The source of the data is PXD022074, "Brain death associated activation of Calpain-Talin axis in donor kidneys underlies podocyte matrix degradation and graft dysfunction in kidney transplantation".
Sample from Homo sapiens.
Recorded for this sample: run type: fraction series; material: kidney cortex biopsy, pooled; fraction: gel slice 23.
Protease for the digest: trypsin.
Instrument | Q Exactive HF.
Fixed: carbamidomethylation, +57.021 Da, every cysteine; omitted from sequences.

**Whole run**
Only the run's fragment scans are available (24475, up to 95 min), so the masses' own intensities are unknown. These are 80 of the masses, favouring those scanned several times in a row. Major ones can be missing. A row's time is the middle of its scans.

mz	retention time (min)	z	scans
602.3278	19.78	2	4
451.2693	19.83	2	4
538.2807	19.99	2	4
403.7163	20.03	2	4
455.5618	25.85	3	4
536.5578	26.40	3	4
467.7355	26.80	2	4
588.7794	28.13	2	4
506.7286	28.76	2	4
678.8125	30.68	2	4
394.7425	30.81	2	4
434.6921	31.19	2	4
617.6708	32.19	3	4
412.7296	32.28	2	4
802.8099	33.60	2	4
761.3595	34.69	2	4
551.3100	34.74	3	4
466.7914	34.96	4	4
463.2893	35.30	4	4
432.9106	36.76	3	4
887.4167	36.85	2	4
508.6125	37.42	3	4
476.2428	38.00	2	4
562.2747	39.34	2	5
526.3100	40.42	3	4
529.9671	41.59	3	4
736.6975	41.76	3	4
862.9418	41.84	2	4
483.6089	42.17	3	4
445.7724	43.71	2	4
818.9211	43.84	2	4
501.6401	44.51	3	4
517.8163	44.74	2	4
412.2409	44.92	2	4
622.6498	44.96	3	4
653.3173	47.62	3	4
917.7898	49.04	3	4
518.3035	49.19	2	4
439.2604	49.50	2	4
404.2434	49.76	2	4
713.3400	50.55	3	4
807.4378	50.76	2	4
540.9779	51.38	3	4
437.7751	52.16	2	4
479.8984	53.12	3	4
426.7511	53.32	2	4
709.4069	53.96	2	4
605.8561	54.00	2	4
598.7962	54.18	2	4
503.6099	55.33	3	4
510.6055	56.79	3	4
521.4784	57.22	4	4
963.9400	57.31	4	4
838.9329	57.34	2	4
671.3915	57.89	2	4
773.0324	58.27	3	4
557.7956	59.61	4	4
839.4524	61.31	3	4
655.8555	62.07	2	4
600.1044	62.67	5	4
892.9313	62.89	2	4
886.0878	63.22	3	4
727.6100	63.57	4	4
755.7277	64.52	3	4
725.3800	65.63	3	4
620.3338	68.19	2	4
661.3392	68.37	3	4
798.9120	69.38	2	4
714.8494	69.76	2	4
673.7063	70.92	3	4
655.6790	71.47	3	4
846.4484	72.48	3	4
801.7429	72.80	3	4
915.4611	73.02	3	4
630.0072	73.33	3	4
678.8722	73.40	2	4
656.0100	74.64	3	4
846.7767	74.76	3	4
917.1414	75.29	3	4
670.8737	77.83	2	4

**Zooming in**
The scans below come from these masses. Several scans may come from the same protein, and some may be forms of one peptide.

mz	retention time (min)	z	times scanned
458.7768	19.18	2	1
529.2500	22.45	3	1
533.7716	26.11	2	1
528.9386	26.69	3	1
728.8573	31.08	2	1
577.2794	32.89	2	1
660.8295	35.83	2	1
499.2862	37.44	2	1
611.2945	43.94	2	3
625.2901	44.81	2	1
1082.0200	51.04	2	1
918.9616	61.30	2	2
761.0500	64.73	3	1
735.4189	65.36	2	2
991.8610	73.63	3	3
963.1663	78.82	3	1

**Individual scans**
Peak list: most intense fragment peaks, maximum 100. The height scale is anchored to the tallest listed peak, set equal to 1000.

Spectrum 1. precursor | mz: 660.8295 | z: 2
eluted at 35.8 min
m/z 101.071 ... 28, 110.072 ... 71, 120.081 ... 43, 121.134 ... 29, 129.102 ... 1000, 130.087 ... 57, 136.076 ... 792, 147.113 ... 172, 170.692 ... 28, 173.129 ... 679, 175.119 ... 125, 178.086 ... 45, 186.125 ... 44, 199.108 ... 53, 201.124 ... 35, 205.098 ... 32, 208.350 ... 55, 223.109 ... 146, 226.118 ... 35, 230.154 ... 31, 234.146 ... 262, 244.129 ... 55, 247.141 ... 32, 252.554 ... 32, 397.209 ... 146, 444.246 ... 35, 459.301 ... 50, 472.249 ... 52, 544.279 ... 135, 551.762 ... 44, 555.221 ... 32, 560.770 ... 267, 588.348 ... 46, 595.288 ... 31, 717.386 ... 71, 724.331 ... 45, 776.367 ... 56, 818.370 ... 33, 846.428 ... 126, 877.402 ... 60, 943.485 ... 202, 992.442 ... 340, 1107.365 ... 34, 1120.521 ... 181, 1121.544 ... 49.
First choice: SIKDTTMFYSK - confident, 99%
Source protein: Glyoxalase domain-containing protein 5 (GLOD5, A6NK44)
Fragment annotation:
mz,ion
129.102,y1-H2O
136.076,imm. Y
173.129,a2
992.442,y8
560.770,y9^2
234.146,y2
147.113,y1
397.209,y3
544.279,y4
130.087,y1-NH3
776.367,y6
244.129,internal KD
551.762,y9-H2O^2
120.081,imm. F
444.246,b4
201.124,b2

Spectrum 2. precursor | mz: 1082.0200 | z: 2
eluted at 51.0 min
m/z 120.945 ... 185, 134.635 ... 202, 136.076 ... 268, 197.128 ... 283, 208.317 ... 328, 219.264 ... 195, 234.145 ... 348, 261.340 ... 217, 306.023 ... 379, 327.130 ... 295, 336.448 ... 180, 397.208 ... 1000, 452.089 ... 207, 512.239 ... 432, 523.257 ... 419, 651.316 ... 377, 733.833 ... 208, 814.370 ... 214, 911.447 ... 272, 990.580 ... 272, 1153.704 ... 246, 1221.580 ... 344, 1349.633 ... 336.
First choice: (+26)-LGPNDQYKFYSVNVDYSK - probable, 90%
Source protein: Cytochrome c oxidase subunit NDUFA4 (NDUFA4, O00483)
Fragment annotation:
mz,ion
397.208,y3
512.239,y4
523.257,b5
651.316,b6
234.145,y2
1221.580,y10
327.130,internal PND
197.128,b2
911.447,y8
136.076,imm. Y
814.370,b7

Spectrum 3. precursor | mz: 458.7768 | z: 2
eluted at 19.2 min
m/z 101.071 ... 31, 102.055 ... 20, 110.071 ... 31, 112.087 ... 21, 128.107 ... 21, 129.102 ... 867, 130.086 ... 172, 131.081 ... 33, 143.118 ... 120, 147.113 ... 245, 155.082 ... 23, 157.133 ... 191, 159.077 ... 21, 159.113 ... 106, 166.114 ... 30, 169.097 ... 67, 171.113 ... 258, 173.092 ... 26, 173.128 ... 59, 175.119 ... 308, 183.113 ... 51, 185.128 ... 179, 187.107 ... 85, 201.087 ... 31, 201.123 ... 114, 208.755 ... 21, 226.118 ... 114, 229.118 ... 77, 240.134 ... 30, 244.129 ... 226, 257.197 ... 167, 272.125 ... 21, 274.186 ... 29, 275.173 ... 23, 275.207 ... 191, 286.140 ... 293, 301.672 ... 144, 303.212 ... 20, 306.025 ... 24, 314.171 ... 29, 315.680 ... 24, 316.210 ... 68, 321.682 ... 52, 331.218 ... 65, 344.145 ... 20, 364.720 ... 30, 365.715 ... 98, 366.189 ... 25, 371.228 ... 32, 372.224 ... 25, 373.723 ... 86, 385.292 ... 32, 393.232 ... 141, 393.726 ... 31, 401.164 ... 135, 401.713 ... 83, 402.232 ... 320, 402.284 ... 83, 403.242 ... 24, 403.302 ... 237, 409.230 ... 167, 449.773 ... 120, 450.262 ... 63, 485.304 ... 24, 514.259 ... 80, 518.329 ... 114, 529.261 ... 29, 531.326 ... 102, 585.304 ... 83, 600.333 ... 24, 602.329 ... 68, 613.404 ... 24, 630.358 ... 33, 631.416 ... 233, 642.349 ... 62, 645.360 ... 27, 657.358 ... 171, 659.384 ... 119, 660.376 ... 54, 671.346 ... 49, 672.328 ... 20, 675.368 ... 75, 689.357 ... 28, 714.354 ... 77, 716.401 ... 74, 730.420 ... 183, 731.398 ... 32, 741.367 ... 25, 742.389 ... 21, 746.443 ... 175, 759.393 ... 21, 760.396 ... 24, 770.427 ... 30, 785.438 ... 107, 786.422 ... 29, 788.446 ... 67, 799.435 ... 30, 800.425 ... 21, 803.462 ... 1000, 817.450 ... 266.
First choice: IGDLDKKK - confident, 99%
Source protein: Gamma-aminobutyric acid receptor-associated protein (GABARAP, O95166)
Fragment annotation:
mz,ion
803.462,y7
129.102,y1-H2O
402.232,y7^2
286.140,b3
171.113,b2
147.113,y1
403.302,y3
631.416,y5
244.129,internal DK
275.207,y2
746.443,y6
130.086,y1-NH3
257.197,y2-H2O
393.232,y7-H2O^2
401.164,internal GDLD
143.118,a2
449.773,precursor-H2O^2
201.123,internal DL-CO
518.329,y4
785.438,y7-H2O
373.723,y6^2
514.259,b5
229.118,internal DL
316.210,y5^2
450.262,precursor-NH3^2
642.349,b6
321.682,b6^2
385.292,y3-H2O
393.726,y7-NH3^2
364.720,y6-H2O^2
770.427,b7
786.422,y7-NH3
372.224,internal DKK
613.404,y5-H2O
485.304,internal LDKK
344.145,internal DLD

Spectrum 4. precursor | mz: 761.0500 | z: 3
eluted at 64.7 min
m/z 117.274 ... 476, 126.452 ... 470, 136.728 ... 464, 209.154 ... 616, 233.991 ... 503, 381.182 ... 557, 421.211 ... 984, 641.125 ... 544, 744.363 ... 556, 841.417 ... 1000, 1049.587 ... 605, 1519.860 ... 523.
First choice: EWKLWEPLVEEPPADQWK with an M+1 precursor - possible, 60%
Source protein: NADH dehydrogenase [ubiquinone] 1 alpha subcomplex subunit 5 (NDUFA5, Q16718), if the peptide is right
Fragment annotation:
mz,ion
841.417,y7
421.211,y7^2
744.363,y6

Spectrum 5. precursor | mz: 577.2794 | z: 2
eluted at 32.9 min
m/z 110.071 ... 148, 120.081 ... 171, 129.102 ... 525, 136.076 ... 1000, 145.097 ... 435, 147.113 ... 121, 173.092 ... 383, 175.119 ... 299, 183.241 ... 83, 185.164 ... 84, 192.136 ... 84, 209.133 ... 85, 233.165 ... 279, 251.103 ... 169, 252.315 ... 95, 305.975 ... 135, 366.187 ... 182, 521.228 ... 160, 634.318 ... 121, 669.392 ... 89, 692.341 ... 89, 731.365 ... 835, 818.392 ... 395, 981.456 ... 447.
First choice: TAYSPLGSSDR - confident, 99%
Source protein: Aldo-keto reductase family 1 member A1 (AKR1A1, P14550)
Fragment annotation:
mz,ion
136.076,imm. Y
731.365,y7
981.456,y9
145.097,a2
818.392,y8
173.092,b2
175.119,y1
366.187,y7^2
251.103,internal YS
521.228,y5
634.318,y6

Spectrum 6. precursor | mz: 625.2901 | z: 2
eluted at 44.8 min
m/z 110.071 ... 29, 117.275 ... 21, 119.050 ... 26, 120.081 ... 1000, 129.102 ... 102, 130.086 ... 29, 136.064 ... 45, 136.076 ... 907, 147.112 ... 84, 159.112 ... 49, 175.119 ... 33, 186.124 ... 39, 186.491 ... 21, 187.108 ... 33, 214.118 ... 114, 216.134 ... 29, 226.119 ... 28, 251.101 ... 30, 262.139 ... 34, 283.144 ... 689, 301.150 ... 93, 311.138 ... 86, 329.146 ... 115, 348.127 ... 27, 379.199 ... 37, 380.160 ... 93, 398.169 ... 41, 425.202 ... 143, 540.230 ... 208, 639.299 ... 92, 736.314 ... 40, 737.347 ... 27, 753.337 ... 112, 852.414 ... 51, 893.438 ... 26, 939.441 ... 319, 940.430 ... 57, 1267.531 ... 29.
First choice: FYSVNVDYS(fo)K - probable, 90%
Source protein: Cytochrome c oxidase subunit NDUFA4 (NDUFA4, O00483)
Fragment annotation:
mz,ion
120.081,imm. F
136.076,imm. Y
283.144,a2
939.441,y8
540.230,y4
425.202,y3
329.146,internal NVD
214.118,internal VN
753.337,y6
129.102,y1-H2O
301.150,internal SVN
380.160,b3-H2O
639.299,y5
311.138,b2
147.112,y1
852.414,y7
159.112,internal SV-CO
398.169,b3
736.314,y6-NH3
186.124,internal VN-CO
262.139,y2
187.108,internal SV
251.101,internal YS
130.086,y1-NH3

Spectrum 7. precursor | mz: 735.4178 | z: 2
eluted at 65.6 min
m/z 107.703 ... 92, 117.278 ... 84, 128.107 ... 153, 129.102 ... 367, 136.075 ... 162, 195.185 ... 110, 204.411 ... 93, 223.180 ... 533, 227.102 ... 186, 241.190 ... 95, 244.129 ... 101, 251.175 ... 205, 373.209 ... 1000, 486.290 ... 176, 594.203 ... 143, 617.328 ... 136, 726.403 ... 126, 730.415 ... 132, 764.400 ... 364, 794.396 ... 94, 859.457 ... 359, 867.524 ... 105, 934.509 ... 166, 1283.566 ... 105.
First choice: no peptide assigned

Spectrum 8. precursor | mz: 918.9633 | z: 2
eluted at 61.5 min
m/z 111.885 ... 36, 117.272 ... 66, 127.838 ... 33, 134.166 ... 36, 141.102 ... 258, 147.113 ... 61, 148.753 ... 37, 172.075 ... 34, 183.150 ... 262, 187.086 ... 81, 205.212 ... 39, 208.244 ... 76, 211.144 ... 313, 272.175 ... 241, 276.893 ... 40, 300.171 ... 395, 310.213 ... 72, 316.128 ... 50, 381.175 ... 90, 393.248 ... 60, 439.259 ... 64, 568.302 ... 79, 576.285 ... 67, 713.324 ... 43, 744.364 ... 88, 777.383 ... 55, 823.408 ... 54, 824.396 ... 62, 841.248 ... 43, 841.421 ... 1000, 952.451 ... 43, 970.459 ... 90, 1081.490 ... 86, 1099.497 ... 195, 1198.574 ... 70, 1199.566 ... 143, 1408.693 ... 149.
First choice: LWEPLVEEPPADQWK - confident, 99%
Source protein: NADH dehydrogenase [ubiquinone] 1 alpha subcomplex subunit 5 (NDUFA5, Q16718)
Fragment annotation:
mz,ion
841.421,y7
300.171,b2
211.144,internal PL
183.150,internal PL-CO
272.175,a2
1099.497,y9
1408.693,y12
381.175,internal PPAD
970.459,y8
744.364,y6
1081.490,y9-H2O
568.302,internal PLVEE
310.213,internal PLV
1198.574,y10
576.285,y4
824.396,y7-NH3
147.113,y1
823.408,y7-H2O
316.128,internal WE
952.451,y8-H2O

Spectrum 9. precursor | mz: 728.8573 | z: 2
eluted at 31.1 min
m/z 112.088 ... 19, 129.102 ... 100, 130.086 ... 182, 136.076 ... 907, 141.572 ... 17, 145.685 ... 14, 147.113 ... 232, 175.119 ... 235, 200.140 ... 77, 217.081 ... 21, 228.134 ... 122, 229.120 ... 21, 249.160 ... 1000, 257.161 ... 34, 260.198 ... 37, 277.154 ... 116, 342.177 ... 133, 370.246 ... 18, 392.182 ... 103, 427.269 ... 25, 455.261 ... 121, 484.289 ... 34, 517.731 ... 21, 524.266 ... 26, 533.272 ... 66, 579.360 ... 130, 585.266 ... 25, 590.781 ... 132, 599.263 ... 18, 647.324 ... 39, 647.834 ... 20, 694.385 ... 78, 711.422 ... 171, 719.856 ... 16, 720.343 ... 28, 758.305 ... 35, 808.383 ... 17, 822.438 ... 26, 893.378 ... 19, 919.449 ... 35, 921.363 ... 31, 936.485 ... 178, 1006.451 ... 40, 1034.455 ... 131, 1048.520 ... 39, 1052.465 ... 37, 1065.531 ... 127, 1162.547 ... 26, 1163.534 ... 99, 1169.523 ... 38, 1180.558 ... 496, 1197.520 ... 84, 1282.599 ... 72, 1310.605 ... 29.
First choice: YIDENQDRYIK - confident, 99%
Source protein: Cytosolic non-specific dipeptidase (CNDP2, Q96KP4)
Fragment annotation:
mz,ion
249.160,a2
136.076,imm. Y
1180.558,y9
147.113,y1
130.086,y1-NH3
936.485,y7
590.781,y9^2
1034.455,b8
579.360,y4
1065.531,y8
277.154,b2
392.182,b3
129.102,y1-H2O
1163.534,y9-NH3
1197.520,b9
694.385,y5
1282.599,a10
533.272,y8^2
1006.451,a8
1048.520,y8-NH3
647.324,y10^2
1169.523,a9
260.198,y2
1310.605,b10
720.343,precursor-NH3^2
1162.547,y9-H2O
822.438,y6
524.266,y8-H2O^2
517.731,b8^2
229.120,internal ID
112.088,imm. R-NH3
599.263,b9^2
719.856,precursor-H2O^2

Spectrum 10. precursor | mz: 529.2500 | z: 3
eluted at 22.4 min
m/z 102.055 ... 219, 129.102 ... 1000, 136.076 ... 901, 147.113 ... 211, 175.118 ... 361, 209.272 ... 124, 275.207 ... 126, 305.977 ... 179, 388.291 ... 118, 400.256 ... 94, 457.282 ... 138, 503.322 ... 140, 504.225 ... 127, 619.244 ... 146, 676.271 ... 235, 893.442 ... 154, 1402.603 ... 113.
First choice: not identified

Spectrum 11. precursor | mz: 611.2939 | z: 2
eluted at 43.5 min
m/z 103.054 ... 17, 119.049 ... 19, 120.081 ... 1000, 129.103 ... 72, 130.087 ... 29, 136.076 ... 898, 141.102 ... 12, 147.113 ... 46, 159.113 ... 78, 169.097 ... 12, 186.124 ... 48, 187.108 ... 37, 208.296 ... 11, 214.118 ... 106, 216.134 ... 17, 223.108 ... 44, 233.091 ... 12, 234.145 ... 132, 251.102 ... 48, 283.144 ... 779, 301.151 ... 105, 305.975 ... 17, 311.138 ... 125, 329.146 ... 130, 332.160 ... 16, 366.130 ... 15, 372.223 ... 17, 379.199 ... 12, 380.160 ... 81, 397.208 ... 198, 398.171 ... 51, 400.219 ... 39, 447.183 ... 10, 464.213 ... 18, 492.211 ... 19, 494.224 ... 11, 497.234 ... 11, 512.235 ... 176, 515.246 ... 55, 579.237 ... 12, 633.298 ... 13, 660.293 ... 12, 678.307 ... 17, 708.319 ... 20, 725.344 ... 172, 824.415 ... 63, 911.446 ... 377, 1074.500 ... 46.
Compared with scan 6, this peptide measures about 27.99 Da lighter. The peaks in common include that scan's b2, b3 and y1. Moved by the same mass: that scan's y2 to 234.145, y3 to 397.208, y4 to 512.235, y6 to 725.344, y7 to 824.415.
First choice: FYSVNVDYSK - confident, 99%
Source protein: Cytochrome c oxidase subunit NDUFA4 (NDUFA4, O00483)
Fragment annotation:
mz,ion
120.081,imm. F
136.076,imm. Y
283.144,a2
911.446,y8
397.208,y3
512.235,y4
725.344,y6
234.145,y2
329.146,internal NVD
311.138,b2
214.118,internal VN
301.151,internal SVN
380.160,b3-H2O
159.113,internal SV-CO
129.103,y1-H2O
824.415,y7
398.171,b3
251.102,internal YS
186.124,internal VN-CO
147.113,y1
1074.500,y9
223.108,internal YS-CO
400.219,internal SVNV
187.108,internal SV
130.087,y1-NH3
708.319,y6-NH3
492.211,internal NVDY
464.213,internal YSVN
216.134,y2-H2O
366.130,internal DYS
169.097,internal SV-H2O
379.199,y3-H2O
233.091,internal YS-H2O
497.234,b4
494.224,y4-H2O

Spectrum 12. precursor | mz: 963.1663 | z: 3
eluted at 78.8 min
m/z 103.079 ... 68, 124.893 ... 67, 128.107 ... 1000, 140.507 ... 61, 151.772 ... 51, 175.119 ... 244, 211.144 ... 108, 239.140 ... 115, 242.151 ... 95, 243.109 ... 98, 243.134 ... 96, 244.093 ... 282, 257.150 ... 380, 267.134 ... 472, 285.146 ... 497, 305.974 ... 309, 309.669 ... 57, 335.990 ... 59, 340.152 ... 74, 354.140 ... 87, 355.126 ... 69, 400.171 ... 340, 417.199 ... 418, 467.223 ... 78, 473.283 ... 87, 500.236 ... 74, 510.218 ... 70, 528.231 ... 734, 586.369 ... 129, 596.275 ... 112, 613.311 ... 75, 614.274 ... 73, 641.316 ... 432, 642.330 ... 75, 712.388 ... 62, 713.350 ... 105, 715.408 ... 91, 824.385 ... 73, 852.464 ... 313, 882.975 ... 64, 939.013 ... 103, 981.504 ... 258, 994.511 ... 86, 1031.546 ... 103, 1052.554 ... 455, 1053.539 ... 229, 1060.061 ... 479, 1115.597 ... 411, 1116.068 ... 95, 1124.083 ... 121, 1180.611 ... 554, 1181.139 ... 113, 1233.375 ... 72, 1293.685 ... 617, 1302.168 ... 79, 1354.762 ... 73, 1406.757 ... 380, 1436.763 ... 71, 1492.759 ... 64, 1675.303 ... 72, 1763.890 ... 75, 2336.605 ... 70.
First choice: (ac)-LEDQLQGGQLEEVILQAEHELNLAR - probable, 85%
Source protein: NADH dehydrogenase [ubiquinone] 1 alpha subcomplex subunit 5 (NDUFA5, Q16718)
Fragment annotation:
mz,ion
128.107,a1
528.231,b4
1293.685,y11
1180.611,y10
285.146,b2
1060.061,y19^2
267.134,b2-H2O
1052.554,y9
641.316,b5
1115.597,y20-NH3^2
1406.757,y12
257.150,a2
400.171,b3
852.464,y7
244.093,internal DQ
981.504,y8
175.119,y1
586.369,y5
1124.083,y20^2
939.013,y16^2
1031.546,y18^2
243.109,internal QGG
243.134,internal LE
242.151,internal QL
715.408,y6
473.283,y4
994.511,y17-NH3^2
1302.168,y23^2
500.236,a4
510.218,b4-H2O

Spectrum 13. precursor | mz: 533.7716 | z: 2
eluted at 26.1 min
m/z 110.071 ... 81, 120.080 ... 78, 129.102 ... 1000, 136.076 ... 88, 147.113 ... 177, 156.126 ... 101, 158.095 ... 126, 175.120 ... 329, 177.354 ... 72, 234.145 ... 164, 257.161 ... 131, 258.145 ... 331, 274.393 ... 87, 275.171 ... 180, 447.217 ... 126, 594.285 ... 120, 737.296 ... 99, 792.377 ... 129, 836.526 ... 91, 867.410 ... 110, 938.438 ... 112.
First choice: KALCFGDQK - confident, 99%
Source protein: Glyoxalase domain-containing protein 5 (GLOD5, A6NK44)
Fragment annotation:
mz,ion
129.102,y1-H2O
258.145,y2-NH3
275.171,y2
147.113,y1
257.161,y2-H2O
792.377,b7
447.217,y4
594.285,y5
938.438,y8
867.410,y7
737.296,y6-NH3
120.080,imm. F

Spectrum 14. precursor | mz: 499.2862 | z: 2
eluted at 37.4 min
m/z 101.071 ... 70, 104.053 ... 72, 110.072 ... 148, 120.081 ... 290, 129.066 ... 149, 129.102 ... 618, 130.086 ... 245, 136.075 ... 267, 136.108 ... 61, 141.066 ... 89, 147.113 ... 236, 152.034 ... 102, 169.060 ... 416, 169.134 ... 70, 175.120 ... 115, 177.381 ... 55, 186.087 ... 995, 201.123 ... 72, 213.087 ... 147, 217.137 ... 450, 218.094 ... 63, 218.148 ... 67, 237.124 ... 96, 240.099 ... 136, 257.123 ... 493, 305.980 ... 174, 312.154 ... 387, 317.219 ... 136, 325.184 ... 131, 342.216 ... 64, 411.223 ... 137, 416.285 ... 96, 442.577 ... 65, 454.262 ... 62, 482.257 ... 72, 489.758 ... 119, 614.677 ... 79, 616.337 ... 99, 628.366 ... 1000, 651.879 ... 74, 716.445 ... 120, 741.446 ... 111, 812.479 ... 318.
First choice: GQALPDVVAK - confident, 99%
Source protein: Cytosolic 10-formyltetrahydrofolate dehydrogenase (ALDH1L1, O75891)
Fragment annotation:
mz,ion
628.366,y6
186.087,b2
129.102,y1-H2O
257.123,b3
169.060,b2-NH3
312.154,internal PDV
812.479,y8
130.086,y1-NH3
147.113,y1
213.087,internal PD
411.223,internal PDVV
317.219,y3
240.099,b3-NH3
741.446,y7
416.285,y4
482.257,internal PDVVA
201.123,y2-NH3
101.071,imm. Q
218.148,y2

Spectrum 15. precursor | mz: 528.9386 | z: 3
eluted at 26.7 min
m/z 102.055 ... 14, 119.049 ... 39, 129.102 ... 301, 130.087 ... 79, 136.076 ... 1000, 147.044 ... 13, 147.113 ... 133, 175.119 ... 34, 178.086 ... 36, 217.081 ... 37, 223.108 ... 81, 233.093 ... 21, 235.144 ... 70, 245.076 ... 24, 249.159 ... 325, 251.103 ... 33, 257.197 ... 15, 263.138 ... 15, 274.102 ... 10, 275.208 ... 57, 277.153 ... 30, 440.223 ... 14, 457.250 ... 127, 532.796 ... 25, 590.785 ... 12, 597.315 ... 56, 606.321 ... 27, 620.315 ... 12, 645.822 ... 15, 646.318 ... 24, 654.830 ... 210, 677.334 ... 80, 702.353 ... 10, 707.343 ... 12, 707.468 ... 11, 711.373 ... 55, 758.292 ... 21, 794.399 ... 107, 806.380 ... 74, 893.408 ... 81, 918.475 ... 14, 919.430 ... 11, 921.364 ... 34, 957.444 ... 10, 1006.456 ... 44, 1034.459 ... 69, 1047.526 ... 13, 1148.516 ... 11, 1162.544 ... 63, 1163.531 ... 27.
Against scan 9, the neutral mass is about 128.09 Da heavier. Recurring here: scan 9's b2, b8 and y1. Moved by the same mass, divided by the ion's charge: scan 9's y4 to 707.468 (y5 here), y8^2 to 597.315 (y9^2 here), y9^2 to 654.830 (y10^2 here), y10^2 to 711.373 (y11^2 here).
First choice: YIDENQDRYIKK - confident, 99%
Source protein: Cytosolic non-specific dipeptidase (CNDP2, Q96KP4)
Fragment annotation:
mz,ion
136.076,imm. Y
249.159,a2
129.102,y1-H2O
654.830,y10^2
147.113,y1
130.087,y1-NH3
1034.459,b8
275.208,y2
597.315,y9^2
711.373,y11^2
1006.456,a8
217.081,internal DE-CO
277.153,b2
532.796,y8^2
245.076,internal DE
646.318,y10-NH3^2
645.822,y10-H2O^2
257.197,y2-H2O
102.055,imm. E
707.468,y5

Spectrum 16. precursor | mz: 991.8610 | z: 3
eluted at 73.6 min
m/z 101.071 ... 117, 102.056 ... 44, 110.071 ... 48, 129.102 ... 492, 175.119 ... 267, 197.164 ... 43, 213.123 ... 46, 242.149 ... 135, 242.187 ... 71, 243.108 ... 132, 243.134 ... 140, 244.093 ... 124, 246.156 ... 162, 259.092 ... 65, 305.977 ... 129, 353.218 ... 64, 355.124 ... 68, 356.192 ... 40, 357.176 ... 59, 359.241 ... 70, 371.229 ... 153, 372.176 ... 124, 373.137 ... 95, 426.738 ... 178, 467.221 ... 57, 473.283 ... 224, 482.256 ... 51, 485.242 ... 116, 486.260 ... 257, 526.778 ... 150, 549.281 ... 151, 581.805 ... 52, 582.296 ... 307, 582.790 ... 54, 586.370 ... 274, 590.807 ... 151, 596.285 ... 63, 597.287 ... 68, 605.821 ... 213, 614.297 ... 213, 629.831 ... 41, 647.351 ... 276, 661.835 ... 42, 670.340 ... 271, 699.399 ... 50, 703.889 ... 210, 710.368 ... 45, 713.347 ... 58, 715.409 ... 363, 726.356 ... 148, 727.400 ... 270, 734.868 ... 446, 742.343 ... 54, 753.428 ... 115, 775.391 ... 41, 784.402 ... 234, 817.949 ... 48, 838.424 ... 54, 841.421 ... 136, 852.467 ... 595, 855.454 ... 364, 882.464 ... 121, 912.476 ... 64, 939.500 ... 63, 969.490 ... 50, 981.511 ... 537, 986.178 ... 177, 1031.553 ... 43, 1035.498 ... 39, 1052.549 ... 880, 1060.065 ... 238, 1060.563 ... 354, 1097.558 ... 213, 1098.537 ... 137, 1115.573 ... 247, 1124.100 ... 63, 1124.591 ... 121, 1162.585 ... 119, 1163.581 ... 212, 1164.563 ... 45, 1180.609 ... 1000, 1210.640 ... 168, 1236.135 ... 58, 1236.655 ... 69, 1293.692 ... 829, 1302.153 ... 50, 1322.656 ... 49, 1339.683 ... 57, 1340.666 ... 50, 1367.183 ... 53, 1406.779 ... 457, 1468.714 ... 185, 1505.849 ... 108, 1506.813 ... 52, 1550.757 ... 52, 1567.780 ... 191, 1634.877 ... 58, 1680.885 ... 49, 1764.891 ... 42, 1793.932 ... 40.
Relative to scan 12, this peptide measures about 86.08 Da heavier. Recurring here: that scan's y9, y10, y11, y12, y18^2, y19^2, y20^2 and y23^2. Shifted by that mass: that scan's b2 to 371.229 (b3 here), b3 to 486.260 (b4 here), b5 to 727.400 (b6 here).
First choice: KLEDQLQGGQLEEVILQAEHELNLAR - confident, 99%
Source protein: NADH dehydrogenase [ubiquinone] 1 alpha subcomplex subunit 5 (NDUFA5, Q16718)
Fragment annotation:
mz,ion
1180.609,y10
1052.549,y9
1293.692,y11
852.467,y7
981.511,y8
1406.779,y12
734.868,b13^2
855.454,b7
715.409,y6
1060.563,y19^2 isotope
582.296,y10-NH3^2
647.351,y11^2
586.370,y5
670.340,b12^2
727.400,b6
175.119,y1
486.260,b4
1115.573,y20-NH3^2
1060.065,y19^2
784.402,b14^2
473.283,y4
605.821,b11^2
1097.558,b10
1163.581,y10-NH3
703.889,y12^2
1567.780,b14
1468.714,b13
426.738,y7^2
986.178,precursor-NH3^3
1210.640,b11
246.156,y2
371.229,b3
590.807,y10^2
549.281,b10^2
526.778,y9^2
726.356,b13-NH3^2
243.134,internal LE
242.149,internal QL
243.108,internal QGG
244.093,internal DQ
372.176,internal LEE
882.464,y15^2
1162.585,y10-H2O
101.071,imm. Q
753.428,y13^2
1505.849,y13
373.137,internal EDQ
242.187,b2
359.241,y3
597.287,b5-NH3
355.124,internal EDQ-H2O
259.092,internal EE
912.476,b8
353.218,b3-H2O
1124.100,y20^2
357.176,internal DQL
1634.877,y14
1236.135,y22-NH3^2
1339.683,b12
838.424,b7-NH3
1550.757,b14-NH3
581.805,y10-H2O^2
482.256,y8-H2O^2
969.490,b9
699.399,a6
1302.153,y23^2
1322.656,b12-NH3
1680.885,b15
110.071,imm. H
817.949,y14^2
710.368,b6-NH3
102.056,imm. E
1031.553,y18^2
661.835,b12-NH3^2
775.391,b14-H2O^2
356.192,internal LQGG

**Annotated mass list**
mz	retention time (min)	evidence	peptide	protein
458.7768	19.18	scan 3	IGDLDKKK	GABARAP
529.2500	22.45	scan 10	unknown	-
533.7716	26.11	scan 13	KALCFGDQK	GLOD5
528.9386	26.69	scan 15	YIDENQDRYIKK	CNDP2
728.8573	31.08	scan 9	YIDENQDRYIK	CNDP2
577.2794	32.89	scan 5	TAYSPLGSSDR	AKR1A1
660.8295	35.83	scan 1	SIKDTTMFYSK	GLOD5
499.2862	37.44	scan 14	GQALPDVVAK	ALDH1L1
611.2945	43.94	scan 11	FYSVNVDYSK	NDUFA4
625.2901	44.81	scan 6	FYSVNVDYS(fo)K	NDUFA4
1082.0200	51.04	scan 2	(+26)-LGPNDQYKFYSVNVDYSK	NDUFA4
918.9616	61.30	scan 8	LWEPLVEEPPADQWK	NDUFA5
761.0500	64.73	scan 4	EWKLWEPLVEEPPADQWK with an M+1 precursor (uncertain)	NDUFA5, if the peptide is right
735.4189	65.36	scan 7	unknown	-
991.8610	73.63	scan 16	KLEDQLQGGQLEEVILQAEHELNLAR	NDUFA5
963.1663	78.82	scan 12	(ac)-LEDQLQGGQLEEVILQAEHELNLAR	NDUFA5

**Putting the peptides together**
- Scans 1 and 13: 2 peptides of Glyoxalase domain-containing protein 5 (GLOD5, A6NK44). These scans cover residues 47-57 and 71-79 of its 160 residues.
- Scans 2, 6 and 11: 2 peptides of Cytochrome c oxidase subunit NDUFA4 (NDUFA4, O00483). These scans cover residues 56-73 of its 81 residues.
- Scans 8, 12 and 16: 3 peptides of NADH dehydrogenase [ubiquinone] 1 alpha subcomplex subunit 5 (NDUFA5, Q16718). These scans cover residues 67-92 and 99-113 of its 116 residues. Scan 4 may belong here too.
- Scans 9 and 15: 2 peptides of Cytosolic non-specific dipeptidase (CNDP2, Q96KP4). These scans cover residues 10-21 of its 475 residues.